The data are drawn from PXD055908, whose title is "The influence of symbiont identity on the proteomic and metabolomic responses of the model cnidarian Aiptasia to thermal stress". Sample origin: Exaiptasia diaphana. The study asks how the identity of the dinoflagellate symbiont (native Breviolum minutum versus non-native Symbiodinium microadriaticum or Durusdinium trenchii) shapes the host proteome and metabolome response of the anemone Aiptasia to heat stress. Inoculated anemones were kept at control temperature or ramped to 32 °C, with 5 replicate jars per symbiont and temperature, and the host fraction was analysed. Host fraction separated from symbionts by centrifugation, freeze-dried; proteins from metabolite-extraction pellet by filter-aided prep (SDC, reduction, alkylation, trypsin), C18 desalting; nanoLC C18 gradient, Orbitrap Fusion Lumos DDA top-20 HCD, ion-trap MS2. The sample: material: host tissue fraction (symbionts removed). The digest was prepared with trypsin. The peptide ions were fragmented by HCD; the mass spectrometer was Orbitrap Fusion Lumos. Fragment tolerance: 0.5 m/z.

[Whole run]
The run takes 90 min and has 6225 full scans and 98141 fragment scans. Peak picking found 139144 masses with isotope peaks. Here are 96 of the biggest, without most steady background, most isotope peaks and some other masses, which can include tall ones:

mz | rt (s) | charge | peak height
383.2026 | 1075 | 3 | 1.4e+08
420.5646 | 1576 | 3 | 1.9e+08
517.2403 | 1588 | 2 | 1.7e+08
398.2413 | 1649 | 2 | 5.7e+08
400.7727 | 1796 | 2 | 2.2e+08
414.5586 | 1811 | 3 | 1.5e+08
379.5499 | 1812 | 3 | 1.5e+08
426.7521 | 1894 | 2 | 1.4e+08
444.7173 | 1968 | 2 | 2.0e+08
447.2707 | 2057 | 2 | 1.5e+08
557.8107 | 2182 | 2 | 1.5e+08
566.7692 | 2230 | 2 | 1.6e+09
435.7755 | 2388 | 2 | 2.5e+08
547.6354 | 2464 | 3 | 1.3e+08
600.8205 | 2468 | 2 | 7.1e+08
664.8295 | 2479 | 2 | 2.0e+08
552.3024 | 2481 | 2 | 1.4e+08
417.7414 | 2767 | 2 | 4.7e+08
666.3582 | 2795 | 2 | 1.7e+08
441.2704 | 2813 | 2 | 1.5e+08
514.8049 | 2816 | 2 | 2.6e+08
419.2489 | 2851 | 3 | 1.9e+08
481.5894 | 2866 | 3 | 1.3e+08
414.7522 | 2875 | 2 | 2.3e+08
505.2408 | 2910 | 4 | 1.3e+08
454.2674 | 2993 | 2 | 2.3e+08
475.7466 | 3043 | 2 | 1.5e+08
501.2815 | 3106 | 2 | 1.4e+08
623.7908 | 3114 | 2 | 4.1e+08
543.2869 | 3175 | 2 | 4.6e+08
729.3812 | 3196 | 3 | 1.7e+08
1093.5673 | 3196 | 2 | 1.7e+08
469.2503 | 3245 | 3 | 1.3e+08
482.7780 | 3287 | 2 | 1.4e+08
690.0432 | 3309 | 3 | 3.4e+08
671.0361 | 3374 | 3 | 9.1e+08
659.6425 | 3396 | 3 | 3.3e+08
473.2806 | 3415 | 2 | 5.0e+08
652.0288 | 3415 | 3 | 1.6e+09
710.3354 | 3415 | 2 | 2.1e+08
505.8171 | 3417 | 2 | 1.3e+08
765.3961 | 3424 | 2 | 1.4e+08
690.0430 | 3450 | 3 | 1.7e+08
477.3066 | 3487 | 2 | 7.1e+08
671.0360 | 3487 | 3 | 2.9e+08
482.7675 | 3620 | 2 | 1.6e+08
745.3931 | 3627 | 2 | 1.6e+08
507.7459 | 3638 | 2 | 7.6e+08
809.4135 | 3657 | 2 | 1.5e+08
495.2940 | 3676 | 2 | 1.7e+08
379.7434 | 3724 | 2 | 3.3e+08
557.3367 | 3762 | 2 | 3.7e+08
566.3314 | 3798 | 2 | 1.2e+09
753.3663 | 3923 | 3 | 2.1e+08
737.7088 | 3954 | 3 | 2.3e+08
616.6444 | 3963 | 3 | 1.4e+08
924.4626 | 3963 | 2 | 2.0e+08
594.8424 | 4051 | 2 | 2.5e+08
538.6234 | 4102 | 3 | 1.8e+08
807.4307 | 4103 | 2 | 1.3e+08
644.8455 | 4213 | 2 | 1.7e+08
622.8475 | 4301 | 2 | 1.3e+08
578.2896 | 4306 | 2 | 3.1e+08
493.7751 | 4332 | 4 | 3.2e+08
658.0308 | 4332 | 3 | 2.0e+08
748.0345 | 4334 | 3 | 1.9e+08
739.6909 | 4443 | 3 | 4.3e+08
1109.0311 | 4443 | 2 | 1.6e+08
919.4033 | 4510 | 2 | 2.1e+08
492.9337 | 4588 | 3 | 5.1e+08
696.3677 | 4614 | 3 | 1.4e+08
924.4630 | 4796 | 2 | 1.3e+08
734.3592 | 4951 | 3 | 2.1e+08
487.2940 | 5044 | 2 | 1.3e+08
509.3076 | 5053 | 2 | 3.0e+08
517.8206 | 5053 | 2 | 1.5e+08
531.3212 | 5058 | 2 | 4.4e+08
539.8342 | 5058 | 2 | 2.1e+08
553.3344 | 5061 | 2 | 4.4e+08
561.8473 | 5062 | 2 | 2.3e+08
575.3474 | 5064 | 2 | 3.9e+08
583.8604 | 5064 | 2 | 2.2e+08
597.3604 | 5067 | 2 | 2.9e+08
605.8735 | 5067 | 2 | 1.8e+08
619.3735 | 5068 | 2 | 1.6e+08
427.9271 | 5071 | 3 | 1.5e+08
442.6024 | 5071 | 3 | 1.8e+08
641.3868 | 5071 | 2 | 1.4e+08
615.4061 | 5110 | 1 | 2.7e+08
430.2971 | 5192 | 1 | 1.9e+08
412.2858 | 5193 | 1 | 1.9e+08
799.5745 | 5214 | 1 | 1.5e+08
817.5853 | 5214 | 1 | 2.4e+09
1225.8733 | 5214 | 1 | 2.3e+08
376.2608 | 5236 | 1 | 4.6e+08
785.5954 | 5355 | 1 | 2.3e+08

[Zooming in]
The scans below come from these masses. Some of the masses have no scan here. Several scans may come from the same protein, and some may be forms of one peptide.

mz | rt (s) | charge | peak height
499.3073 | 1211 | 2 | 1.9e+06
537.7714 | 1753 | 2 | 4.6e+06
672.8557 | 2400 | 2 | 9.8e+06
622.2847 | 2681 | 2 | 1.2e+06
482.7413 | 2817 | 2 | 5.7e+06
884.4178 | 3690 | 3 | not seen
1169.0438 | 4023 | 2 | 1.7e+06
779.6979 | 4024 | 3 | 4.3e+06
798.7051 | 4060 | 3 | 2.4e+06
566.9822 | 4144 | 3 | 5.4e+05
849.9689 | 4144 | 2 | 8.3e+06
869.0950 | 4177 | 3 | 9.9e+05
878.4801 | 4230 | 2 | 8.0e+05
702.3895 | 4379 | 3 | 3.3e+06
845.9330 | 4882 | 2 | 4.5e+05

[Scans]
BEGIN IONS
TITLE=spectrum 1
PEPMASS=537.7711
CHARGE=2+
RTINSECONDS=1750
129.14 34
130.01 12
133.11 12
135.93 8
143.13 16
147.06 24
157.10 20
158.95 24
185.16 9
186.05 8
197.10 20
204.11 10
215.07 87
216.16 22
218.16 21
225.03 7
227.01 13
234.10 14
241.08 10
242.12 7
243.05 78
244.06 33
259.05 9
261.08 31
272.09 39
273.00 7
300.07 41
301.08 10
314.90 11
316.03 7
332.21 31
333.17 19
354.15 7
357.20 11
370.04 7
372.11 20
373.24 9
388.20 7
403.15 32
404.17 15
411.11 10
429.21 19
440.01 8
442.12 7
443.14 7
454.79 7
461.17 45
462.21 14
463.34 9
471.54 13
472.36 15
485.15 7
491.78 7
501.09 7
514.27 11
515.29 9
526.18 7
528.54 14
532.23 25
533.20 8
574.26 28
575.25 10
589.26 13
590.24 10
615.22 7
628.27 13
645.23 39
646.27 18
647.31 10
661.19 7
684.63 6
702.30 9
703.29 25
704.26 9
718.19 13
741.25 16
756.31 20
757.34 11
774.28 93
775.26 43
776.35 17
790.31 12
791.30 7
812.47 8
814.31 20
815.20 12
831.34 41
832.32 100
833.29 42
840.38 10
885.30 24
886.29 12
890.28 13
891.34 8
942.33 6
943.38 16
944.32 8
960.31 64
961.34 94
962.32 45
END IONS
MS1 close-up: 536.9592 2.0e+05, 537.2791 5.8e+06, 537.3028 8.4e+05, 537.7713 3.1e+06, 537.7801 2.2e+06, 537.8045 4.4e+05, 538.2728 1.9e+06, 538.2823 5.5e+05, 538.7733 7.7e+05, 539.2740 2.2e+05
Hits:
1) IEEELGADAK 99%
Protein: Enolase (A0A913XT75)
Assignments: y1 at 147.06, y2 at 218.16, y4 at 404.17, y5 at 461.17, y6 at 574.26, y7 at 703.29, y8 at 832.32, y9 at 961.34, b2 at 243.05, b3 at 372.11, b4 at 501.09, y1-H2O at 129.14, y8-H2O at 814.31, y9-H2O at 943.38, b2-H2O at 225.03, b3-H2O at 354.15, a2 at 215.07, y5 isotope at 462.21, y6 isotope at 575.25, y7 isotope at 704.26, y8-H2O isotope at 815.20, y8 isotope at 833.29, y9 isotope at 962.32

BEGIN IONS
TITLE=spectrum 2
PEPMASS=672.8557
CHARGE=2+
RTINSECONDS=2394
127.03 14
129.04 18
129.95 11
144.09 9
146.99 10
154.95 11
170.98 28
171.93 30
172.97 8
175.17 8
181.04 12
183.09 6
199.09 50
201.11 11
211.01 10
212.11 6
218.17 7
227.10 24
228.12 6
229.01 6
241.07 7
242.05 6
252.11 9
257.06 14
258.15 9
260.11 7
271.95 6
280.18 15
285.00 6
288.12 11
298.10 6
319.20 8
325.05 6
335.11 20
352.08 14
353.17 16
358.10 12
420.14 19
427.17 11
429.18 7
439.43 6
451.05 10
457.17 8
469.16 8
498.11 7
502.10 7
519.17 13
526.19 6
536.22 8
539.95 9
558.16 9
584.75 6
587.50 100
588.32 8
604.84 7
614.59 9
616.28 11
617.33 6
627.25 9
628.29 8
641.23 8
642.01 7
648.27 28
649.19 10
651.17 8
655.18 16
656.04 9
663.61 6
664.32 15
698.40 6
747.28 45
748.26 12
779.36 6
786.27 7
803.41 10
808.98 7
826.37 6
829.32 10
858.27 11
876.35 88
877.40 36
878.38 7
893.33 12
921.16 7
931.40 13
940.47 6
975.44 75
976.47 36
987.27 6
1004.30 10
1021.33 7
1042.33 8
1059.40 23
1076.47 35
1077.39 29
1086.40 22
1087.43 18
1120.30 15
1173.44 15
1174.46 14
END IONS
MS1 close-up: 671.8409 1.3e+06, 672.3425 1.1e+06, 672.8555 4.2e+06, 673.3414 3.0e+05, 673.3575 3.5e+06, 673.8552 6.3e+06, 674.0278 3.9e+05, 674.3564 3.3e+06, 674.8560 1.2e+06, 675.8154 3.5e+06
Hits:
1) GNPTVEVEVTTAK 99%
Protein: Enolase (A0A913XT75)
Assignments: y1 at 146.99, y2 at 218.17, y3 at 319.20, y4 at 420.14, y5 at 519.17, y6 at 648.27, y7 at 747.28, y8 at 876.35, y9 at 975.44, y10 at 1076.47, y11 at 1173.44, y11^2+ at 587.50, b2 at 171.93, b5 at 469.16, b8 at 826.37, y1-H2O at 129.04, y5-NH3 at 502.10, b2-NH3 at 154.95, b4-H2O at 352.08, b5-H2O at 451.05, a3 at 241.07, y6 isotope at 649.19, y7 isotope at 748.26, y8 isotope at 877.40, y9 isotope at 976.47, y10 isotope at 1077.39, y11 isotope at 1174.46

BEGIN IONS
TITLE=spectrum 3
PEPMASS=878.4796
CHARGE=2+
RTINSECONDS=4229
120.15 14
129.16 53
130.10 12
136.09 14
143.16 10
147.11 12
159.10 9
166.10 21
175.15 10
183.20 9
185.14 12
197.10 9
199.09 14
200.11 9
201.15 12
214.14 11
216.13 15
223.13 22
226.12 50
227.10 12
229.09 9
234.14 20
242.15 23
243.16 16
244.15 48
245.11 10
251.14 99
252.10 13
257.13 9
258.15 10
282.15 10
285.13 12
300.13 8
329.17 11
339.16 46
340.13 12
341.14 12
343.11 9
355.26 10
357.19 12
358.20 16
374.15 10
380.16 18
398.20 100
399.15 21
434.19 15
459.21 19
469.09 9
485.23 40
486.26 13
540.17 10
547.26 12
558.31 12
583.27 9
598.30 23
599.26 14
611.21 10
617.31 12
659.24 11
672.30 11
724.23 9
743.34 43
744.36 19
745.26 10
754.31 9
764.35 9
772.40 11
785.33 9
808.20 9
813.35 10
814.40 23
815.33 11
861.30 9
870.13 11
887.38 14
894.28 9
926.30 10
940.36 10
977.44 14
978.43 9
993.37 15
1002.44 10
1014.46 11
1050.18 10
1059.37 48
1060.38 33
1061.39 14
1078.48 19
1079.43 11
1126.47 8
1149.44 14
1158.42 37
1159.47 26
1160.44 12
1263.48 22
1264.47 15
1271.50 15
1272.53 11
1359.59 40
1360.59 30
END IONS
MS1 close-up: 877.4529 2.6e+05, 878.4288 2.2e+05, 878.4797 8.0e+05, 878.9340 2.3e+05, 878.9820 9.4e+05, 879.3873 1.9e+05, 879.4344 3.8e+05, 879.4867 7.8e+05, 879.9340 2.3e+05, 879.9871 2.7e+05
Hits:
1) (cam)-VSIQIVGDDLTVTNPK 70%
Protein: Enolase (A0A913XT75), if the peptide is right
Assignments: y1 at 147.11, y2 at 244.15, y3 at 358.20, y4 at 459.21, y5 at 558.31, y6 at 659.24, y7 at 772.40, y8 at 887.38, y9 at 1002.44, y10 at 1059.37, y11 at 1158.42, y12 at 1271.50, b3 at 357.19, b4 at 485.23, b5 at 598.30, b7 at 754.31, b3-H2O at 339.16, a1 at 129.16, a2 at 216.13, a3 at 329.17, b2-H2O or y2-H2O at 226.12, b4 isotope at 486.26, y10 isotope at 1060.38, y11 isotope at 1159.47, y12 isotope at 1272.53

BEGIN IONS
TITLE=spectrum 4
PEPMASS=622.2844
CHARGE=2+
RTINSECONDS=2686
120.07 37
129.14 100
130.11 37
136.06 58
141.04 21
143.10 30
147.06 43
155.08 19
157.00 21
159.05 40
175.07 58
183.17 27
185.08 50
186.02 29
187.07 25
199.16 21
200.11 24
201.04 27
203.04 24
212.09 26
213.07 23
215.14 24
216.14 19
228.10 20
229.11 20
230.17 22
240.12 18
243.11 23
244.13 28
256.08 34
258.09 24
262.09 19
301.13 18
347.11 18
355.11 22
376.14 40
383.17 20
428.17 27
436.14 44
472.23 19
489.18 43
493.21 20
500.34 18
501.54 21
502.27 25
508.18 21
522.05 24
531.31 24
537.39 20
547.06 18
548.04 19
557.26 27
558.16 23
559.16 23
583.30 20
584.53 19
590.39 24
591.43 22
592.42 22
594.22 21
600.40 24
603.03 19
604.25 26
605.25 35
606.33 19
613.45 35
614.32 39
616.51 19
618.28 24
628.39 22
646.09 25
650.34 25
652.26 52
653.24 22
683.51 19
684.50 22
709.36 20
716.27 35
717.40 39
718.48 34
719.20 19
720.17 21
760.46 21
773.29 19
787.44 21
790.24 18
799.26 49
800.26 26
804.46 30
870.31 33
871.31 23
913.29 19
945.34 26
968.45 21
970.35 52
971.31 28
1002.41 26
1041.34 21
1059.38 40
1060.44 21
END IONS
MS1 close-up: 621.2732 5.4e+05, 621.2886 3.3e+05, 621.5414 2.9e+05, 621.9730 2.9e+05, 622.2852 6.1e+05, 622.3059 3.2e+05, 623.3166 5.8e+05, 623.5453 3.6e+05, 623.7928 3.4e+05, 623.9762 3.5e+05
Hits:
1) DSAGNFYINDK 99%
Protein: Multifunctional fusion protein (A0A913YAU2)
Assignments: y1 at 147.06, y2 at 262.09, y3 at 376.14, y4 at 489.18, y5 at 652.26, y6 at 799.26, y7 at 913.29, y8 at 970.35, y9 at 1041.34, b2 at 203.04, b2-H2O at 185.08, b3-H2O at 256.08, a2 at 175.07, prec-H2O^2+ at 613.45, imm. F at 120.07, imm. Y at 136.06, y5 isotope at 653.24, y6 isotope at 800.26, y8 isotope at 971.31

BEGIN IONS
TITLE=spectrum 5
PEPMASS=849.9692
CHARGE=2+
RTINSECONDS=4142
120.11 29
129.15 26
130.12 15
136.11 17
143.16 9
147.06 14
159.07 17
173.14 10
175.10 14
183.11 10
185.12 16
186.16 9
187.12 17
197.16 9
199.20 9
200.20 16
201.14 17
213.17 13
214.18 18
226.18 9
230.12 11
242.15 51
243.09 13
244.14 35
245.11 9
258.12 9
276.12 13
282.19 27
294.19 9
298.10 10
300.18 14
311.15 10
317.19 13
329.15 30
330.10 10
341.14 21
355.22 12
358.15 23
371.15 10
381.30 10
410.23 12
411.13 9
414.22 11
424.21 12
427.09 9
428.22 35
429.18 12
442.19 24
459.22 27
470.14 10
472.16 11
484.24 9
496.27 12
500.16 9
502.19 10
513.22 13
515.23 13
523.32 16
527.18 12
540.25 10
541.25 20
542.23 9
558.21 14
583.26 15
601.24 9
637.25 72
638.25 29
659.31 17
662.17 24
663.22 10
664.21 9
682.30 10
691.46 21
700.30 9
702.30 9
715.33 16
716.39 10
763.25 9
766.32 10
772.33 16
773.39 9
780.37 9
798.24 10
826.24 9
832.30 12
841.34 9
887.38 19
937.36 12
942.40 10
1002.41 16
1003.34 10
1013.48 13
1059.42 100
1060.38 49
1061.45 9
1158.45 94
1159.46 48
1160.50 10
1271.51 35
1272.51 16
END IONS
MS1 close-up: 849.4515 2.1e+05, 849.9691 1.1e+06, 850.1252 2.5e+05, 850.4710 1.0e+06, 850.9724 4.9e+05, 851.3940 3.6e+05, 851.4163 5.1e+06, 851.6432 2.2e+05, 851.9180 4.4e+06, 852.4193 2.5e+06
Hits:
1) VSIQIVGDDLTVTNPK 99%
Protein: Enolase (A0A913XT75)
Assignments: y1 at 147.06, y2 at 244.14, y3 at 358.15, y4 at 459.22, y5 at 558.21, y6 at 659.31, y7 at 772.33, y8 at 887.38, y9 at 1002.41, y10 at 1059.42, y11 at 1158.45, y12 at 1271.51, y13^2+ at 700.30, b2 at 187.12, b3 at 300.18, b4 at 428.22, b5 at 541.25, y3-NH3 at 341.14, y4-NH3 at 442.19, y5-H2O at 540.25, b3-H2O at 282.19, b4-H2O at 410.23, b5-H2O at 523.32, a2 at 159.07, b4 isotope at 429.18, b5 isotope at 542.23, y7 isotope at 773.39, y9 isotope at 1003.34, y10 isotope at 1060.38, y11 isotope at 1159.46, y12 isotope at 1272.51

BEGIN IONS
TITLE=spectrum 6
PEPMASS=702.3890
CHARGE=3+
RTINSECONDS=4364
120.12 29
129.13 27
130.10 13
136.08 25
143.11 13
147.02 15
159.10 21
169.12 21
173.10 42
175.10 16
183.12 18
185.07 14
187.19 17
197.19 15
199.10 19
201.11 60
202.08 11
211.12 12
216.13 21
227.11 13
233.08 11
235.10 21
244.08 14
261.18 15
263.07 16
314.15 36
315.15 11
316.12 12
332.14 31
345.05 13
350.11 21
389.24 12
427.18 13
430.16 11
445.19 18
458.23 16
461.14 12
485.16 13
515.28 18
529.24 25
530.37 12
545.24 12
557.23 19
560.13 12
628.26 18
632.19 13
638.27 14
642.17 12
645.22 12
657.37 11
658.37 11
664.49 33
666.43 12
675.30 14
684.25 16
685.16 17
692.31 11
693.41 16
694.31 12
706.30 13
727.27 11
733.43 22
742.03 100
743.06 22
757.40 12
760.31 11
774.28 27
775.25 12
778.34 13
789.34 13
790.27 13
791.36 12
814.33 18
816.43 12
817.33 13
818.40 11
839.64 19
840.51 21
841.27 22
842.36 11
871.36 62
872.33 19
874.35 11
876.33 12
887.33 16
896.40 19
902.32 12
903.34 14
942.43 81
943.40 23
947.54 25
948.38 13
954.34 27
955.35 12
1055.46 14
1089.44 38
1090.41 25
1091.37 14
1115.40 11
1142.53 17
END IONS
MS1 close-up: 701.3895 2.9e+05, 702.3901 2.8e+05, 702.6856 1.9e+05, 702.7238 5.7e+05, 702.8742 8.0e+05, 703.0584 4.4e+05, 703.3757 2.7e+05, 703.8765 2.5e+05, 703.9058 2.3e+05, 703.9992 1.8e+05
Hits:
1) TVILPVPAFNVINGGSHAGNK 99%
Protein: Enolase (A0A913XT75)
Assignments: y1 at 147.02, y2 at 261.18, y4 at 389.24, y8 at 727.27, y9 at 841.27, y10 at 954.34, y14^2+ at 693.41, y15^2+ at 742.03, y18^2+ at 896.40, b2 at 201.11, b3 at 314.15, b4 at 427.18, a2 at 173.10, imm. F at 120.12, y9 isotope at 842.36, y10 isotope at 955.35

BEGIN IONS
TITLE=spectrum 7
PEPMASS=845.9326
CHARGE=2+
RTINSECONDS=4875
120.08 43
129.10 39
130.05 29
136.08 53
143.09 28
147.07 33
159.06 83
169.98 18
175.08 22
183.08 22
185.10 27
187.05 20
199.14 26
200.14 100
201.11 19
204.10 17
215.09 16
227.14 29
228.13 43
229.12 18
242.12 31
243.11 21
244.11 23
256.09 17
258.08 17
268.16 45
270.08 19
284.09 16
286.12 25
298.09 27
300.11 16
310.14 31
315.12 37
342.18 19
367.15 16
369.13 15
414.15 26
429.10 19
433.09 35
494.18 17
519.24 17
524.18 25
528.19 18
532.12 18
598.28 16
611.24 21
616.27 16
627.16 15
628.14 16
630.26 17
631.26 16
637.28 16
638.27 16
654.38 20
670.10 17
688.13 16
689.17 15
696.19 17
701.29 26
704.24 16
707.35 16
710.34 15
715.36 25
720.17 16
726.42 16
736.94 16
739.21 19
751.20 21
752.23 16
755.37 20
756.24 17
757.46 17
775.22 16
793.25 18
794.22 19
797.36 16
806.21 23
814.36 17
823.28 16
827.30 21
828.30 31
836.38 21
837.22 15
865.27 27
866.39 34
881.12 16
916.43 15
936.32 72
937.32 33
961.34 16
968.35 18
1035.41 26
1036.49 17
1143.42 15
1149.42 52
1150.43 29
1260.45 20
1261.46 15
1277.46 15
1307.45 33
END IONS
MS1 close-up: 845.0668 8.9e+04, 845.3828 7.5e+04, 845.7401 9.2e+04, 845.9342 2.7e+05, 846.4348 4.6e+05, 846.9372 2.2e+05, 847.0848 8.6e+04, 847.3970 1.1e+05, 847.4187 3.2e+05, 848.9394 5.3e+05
Hits:
1) NIWQNVANNLDVYK 99%
Protein: Multifunctional fusion protein (A0A913YAU2)
Assignments: y1 at 147.07, y2 at 310.14, y5 at 637.28, y6 at 751.20, y7 at 865.27, y7^2+ at 433.09, y8 at 936.32, y9 at 1035.41, y10 at 1149.42, y11 at 1277.46, b2 at 228.13, b3 at 414.15, b6 at 755.37, y1-H2O at 129.10, a2 at 200.14, a5 at 628.14, y4 or b4-H2O at 524.18, imm. Y at 136.08, imm. W at 159.06, y8 isotope at 937.32

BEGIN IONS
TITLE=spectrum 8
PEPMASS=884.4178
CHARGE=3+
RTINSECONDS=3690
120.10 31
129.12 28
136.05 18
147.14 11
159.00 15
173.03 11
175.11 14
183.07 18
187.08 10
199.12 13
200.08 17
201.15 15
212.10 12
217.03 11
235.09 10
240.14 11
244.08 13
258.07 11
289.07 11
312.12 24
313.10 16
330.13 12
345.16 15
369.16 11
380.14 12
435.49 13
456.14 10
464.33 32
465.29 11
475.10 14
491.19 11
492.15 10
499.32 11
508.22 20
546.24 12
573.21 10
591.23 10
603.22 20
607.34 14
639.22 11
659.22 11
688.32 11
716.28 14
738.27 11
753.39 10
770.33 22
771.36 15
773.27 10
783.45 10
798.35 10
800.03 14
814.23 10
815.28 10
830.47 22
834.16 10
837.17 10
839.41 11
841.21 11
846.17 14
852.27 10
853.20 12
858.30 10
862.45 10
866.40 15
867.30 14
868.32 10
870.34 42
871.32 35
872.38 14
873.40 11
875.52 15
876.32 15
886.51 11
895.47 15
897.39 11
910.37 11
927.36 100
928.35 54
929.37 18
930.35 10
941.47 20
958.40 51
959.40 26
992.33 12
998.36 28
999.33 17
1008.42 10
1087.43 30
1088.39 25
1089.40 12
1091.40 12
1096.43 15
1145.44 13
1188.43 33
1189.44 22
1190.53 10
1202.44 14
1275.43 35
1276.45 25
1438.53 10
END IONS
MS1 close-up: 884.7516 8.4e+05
Hits:
1) EKYGIDATNVGDEGGFAPNIQE(cam)NR 55%
2) EKYGIDATNVGDE(cam)GGFAPNIQENR 10%
3) EKYGIDATNVGD(cam)EGGFAPNIQENR 10%
The fragments leave the site open.
Protein: Enolase (A0A913XT75), if the peptide is right
Assignments (top candidate): y1 at 175.11, y2 at 289.07, y3 at 475.10, y4 at 603.22, y5 at 716.28, y7 at 927.36, y7^2+ at 464.33, y8 at 998.36, y9 at 1145.44, y10 at 1202.44, y20^2+ at 1087.43, b2 at 258.07, b5 at 591.23, b9 at 992.33, b10 at 1091.40, b10^2+ at 546.24, y7-NH3 at 910.37, y22-H2O^2+ at 1188.43, b5-H2O or y9^2+ at 573.21, y6 or y15^2+ at 830.47, imm. F at 120.10, imm. Y at 136.05, y7 isotope at 928.35, y8 isotope at 999.33

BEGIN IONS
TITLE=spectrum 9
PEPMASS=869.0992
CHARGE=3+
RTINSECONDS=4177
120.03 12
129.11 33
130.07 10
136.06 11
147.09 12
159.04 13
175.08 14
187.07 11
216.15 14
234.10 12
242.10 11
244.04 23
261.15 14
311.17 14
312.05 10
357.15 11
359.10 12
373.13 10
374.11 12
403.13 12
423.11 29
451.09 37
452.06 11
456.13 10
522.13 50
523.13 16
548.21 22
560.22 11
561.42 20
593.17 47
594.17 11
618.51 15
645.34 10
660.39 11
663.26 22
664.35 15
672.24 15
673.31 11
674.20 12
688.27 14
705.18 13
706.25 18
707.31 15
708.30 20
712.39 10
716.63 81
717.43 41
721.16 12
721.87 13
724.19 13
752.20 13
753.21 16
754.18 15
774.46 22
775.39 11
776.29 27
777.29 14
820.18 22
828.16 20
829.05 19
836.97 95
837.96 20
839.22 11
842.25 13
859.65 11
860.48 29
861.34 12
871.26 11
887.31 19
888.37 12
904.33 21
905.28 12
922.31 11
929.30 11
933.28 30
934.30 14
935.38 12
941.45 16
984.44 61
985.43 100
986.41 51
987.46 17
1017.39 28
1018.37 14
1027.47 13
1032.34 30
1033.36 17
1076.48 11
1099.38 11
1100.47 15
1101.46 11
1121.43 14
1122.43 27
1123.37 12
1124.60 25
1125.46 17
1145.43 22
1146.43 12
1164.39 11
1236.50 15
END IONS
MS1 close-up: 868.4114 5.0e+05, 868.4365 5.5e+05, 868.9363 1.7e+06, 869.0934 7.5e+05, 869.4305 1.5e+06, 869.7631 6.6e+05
Hits:
1) KLDVTDQEGIDNLM(ox)LQIDGTENK 99%
Protein: Enolase (A0A913XT75)
Assignments: y1 at 147.09, y2 at 261.15, y5 at 548.21, y6 at 663.26, y7 at 776.29, y8 at 904.33, y9 at 1017.39, y10 at 1164.39, b2 at 242.10, b3 at 357.15, b4 at 456.13, b6 at 672.24, b8 at 929.30, y1-H2O at 129.11, y2-NH3 at 244.04, y3-NH3 at 373.13, y8-NH3 at 887.31, y7 isotope at 777.29, y8-NH3 isotope at 888.37, y8 isotope at 905.28, y9 isotope at 1018.37

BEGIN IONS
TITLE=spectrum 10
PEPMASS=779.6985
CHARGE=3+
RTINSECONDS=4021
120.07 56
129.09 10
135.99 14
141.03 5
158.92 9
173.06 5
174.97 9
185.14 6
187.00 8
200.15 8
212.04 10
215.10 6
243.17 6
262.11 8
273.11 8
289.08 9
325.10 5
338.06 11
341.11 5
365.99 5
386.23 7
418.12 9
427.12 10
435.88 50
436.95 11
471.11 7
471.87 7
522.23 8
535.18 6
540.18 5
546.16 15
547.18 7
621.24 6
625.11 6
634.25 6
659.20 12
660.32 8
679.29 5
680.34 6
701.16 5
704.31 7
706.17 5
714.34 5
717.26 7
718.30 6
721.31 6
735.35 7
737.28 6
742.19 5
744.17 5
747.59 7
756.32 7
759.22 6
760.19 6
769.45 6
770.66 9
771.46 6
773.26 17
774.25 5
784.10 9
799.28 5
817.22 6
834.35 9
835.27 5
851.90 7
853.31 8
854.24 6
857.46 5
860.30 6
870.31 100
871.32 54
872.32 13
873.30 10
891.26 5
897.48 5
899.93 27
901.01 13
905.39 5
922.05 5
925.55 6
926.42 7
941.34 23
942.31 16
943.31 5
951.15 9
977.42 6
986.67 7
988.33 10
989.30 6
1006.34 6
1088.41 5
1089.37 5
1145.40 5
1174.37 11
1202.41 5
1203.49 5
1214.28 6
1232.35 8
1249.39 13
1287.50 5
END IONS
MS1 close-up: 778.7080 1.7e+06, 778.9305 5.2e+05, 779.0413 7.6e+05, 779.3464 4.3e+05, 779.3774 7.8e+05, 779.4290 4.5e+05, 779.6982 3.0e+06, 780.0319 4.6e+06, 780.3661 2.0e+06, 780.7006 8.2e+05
Hits:
1) YGIDATNVGDEGGFAPNIQENR 99%
Protein: Enolase (A0A913XT75)
Assignments: y1 at 174.97, y2 at 289.08, y3 at 418.12, y4 at 546.16, y5 at 659.20, y6 at 773.26, y7 at 870.31, y7^2+ at 435.88, y8 at 941.34, y8^2+ at 471.11, y9 at 1088.41, y10 at 1145.40, y11 at 1202.41, b6 at 621.24, b7 at 735.35, b8 at 834.35, b9 at 891.26, b10 at 1006.34, b13 at 1249.39, b13^2+ at 625.11, y7-NH3 at 853.31, b7-H2O at 717.26, b8-NH3 at 817.22, b10-H2O at 988.33, b12-H2O at 1174.37, b13-NH3 at 1232.35, imm. F at 120.07, imm. Y at 135.99, y4 isotope at 547.18, y6 isotope at 774.25, b8 isotope at 835.27, y7 isotope at 871.32, y8 isotope at 942.31

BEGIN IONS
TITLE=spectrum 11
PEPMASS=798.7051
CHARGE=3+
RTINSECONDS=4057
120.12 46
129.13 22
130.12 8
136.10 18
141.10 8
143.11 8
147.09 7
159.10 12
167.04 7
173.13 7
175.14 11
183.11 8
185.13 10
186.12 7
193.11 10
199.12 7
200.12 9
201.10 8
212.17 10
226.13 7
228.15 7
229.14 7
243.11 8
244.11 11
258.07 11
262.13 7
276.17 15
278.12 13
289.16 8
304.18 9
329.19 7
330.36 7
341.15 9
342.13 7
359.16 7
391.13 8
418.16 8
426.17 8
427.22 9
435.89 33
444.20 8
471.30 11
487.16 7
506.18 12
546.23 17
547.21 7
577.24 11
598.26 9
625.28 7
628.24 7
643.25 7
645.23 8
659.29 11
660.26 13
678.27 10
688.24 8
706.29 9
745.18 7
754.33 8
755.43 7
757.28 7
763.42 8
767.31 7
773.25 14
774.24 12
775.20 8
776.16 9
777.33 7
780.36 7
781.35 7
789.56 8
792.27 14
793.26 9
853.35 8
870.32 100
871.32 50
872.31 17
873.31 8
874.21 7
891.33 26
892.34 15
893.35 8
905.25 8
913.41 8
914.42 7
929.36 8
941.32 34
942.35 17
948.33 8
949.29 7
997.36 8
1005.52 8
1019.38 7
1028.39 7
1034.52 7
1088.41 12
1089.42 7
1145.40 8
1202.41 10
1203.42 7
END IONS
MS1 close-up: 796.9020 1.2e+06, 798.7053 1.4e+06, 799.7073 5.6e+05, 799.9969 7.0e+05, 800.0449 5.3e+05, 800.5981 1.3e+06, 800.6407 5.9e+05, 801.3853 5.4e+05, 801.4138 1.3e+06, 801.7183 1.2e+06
Against scan 10, this peptide measures about 57.02 Da heavier. Recurring here: that scan's y6, y7, y7^2+, y8, y8^2+, y9, y10 and y11. Moved by the same mass: scan 10's b6 to 678.27, b7 to 792.27, b8 to 891.33, b9 to 948.33.
Hits:
1) (cam)-YGIDATNVGDEGGFAPNIQENR 65%
Protein: Enolase (A0A913XT75), if the peptide is right
Assignments: y1 at 175.14, y2 at 289.16, y3 at 418.16, y4 at 546.23, y5 at 659.29, y6 at 773.25, y7 at 870.32, y7^2+ at 435.89, y8 at 941.32, y8^2+ at 471.30, y9 at 1088.41, y10 at 1145.40, y11 at 1202.41, b2 at 278.12, b3 at 391.13, b4 at 506.18, b5 at 577.24, b6 at 678.27, b7 at 792.27, b8 at 891.33, b9 at 948.33, b12^2+ at 625.28, y7-NH3 at 853.35, b6-H2O at 660.26, a1 at 193.11, imm. F at 120.12, imm. Y at 136.10, y4 isotope at 547.21, b7 isotope at 793.26, y7 isotope at 871.32, b8 isotope at 892.34, y8 isotope at 942.35, y9 isotope at 1089.42, y11 isotope at 1203.42

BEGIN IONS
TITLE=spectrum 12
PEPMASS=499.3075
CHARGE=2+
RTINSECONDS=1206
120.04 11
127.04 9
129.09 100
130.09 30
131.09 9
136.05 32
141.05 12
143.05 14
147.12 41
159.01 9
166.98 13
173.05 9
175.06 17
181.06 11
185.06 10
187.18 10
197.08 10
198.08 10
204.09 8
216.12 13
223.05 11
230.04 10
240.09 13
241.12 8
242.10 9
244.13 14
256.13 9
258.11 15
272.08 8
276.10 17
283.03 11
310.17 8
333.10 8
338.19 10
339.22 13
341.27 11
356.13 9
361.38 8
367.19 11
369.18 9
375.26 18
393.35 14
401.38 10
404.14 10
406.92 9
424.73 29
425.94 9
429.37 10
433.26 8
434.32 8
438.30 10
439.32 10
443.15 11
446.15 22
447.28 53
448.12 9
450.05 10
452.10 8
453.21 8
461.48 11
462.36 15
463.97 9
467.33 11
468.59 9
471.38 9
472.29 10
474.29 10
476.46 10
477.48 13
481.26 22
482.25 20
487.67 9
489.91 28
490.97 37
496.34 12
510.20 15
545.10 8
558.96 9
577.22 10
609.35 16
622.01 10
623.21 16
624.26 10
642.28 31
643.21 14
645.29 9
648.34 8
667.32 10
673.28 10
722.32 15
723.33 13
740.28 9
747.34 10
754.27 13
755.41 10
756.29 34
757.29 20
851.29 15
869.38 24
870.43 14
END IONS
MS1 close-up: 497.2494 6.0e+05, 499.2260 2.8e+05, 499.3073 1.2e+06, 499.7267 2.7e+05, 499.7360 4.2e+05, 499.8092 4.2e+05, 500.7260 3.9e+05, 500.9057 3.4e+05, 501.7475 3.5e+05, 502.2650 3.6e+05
Hits:
1) KLNPAVVEK 99%
Protein: Ornithine aminotransferase (A0A913XSN1)
Assignments: y1 at 147.12, y2 at 276.10, y3 at 375.26, y4 at 474.29, y5 at 545.10, y6 at 642.28, y7 at 756.29, y8 at 869.38, b2 at 242.10, b3 at 356.13, b4 at 453.21, b6 at 623.21, b7 at 722.32, b8 at 851.29, y1-H2O at 129.09, b3-H2O at 338.19, y6 isotope at 643.21, y7 isotope at 757.29, y8 isotope at 870.43

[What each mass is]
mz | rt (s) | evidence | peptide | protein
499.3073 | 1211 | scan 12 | KLNPAVVEK | Ornithine aminotransferase (A0A913XSN1)
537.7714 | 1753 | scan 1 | IEEELGADAK | Enolase (A0A913XT75)
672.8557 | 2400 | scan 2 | GNPTVEVEVTTAK | Enolase (A0A913XT75)
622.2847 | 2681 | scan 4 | DSAGNFYINDK | Multifunctional fusion protein (A0A913YAU2)
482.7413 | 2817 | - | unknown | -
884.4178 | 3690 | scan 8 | EKYGIDATNVGDEGGFAPNIQE(cam)NR (uncertain) | Enolase (A0A913XT75), if the peptide is right
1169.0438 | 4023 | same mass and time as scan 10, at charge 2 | YGIDATNVGDEGGFAPNIQENR | Enolase (A0A913XT75)
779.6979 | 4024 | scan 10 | YGIDATNVGDEGGFAPNIQENR | Enolase (A0A913XT75)
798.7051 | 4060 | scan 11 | (cam)-YGIDATNVGDEGGFAPNIQENR (uncertain) | Enolase (A0A913XT75), if the peptide is right
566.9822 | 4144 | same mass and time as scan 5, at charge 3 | VSIQIVGDDLTVTNPK | Enolase (A0A913XT75)
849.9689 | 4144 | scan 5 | VSIQIVGDDLTVTNPK | Enolase (A0A913XT75)
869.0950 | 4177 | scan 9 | KLDVTDQEGIDNLM(ox)LQIDGTENK | Enolase (A0A913XT75)
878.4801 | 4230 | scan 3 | (cam)-VSIQIVGDDLTVTNPK (uncertain) | Enolase (A0A913XT75), if the peptide is right
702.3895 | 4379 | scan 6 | TVILPVPAFNVINGGSHAGNK | Enolase (A0A913XT75)
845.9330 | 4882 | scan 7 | NIWQNVANNLDVYK | Multifunctional fusion protein (A0A913YAU2)

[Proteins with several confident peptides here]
- Scans 1, 2, 5, 6, 9 and 10: 6 peptides of Enolase (A0A913XT75). These scans cover residues 60-72, 125-147, 186-206, 244-265, 356-371 and 458-467 of its 478 residues. Scans 3, 8 and 11 may belong here too.
- Scans 4 and 7: 2 peptides of Multifunctional fusion protein (A0A913YAU2). These scans cover residues 284-297 and 490-500 of its 554 residues.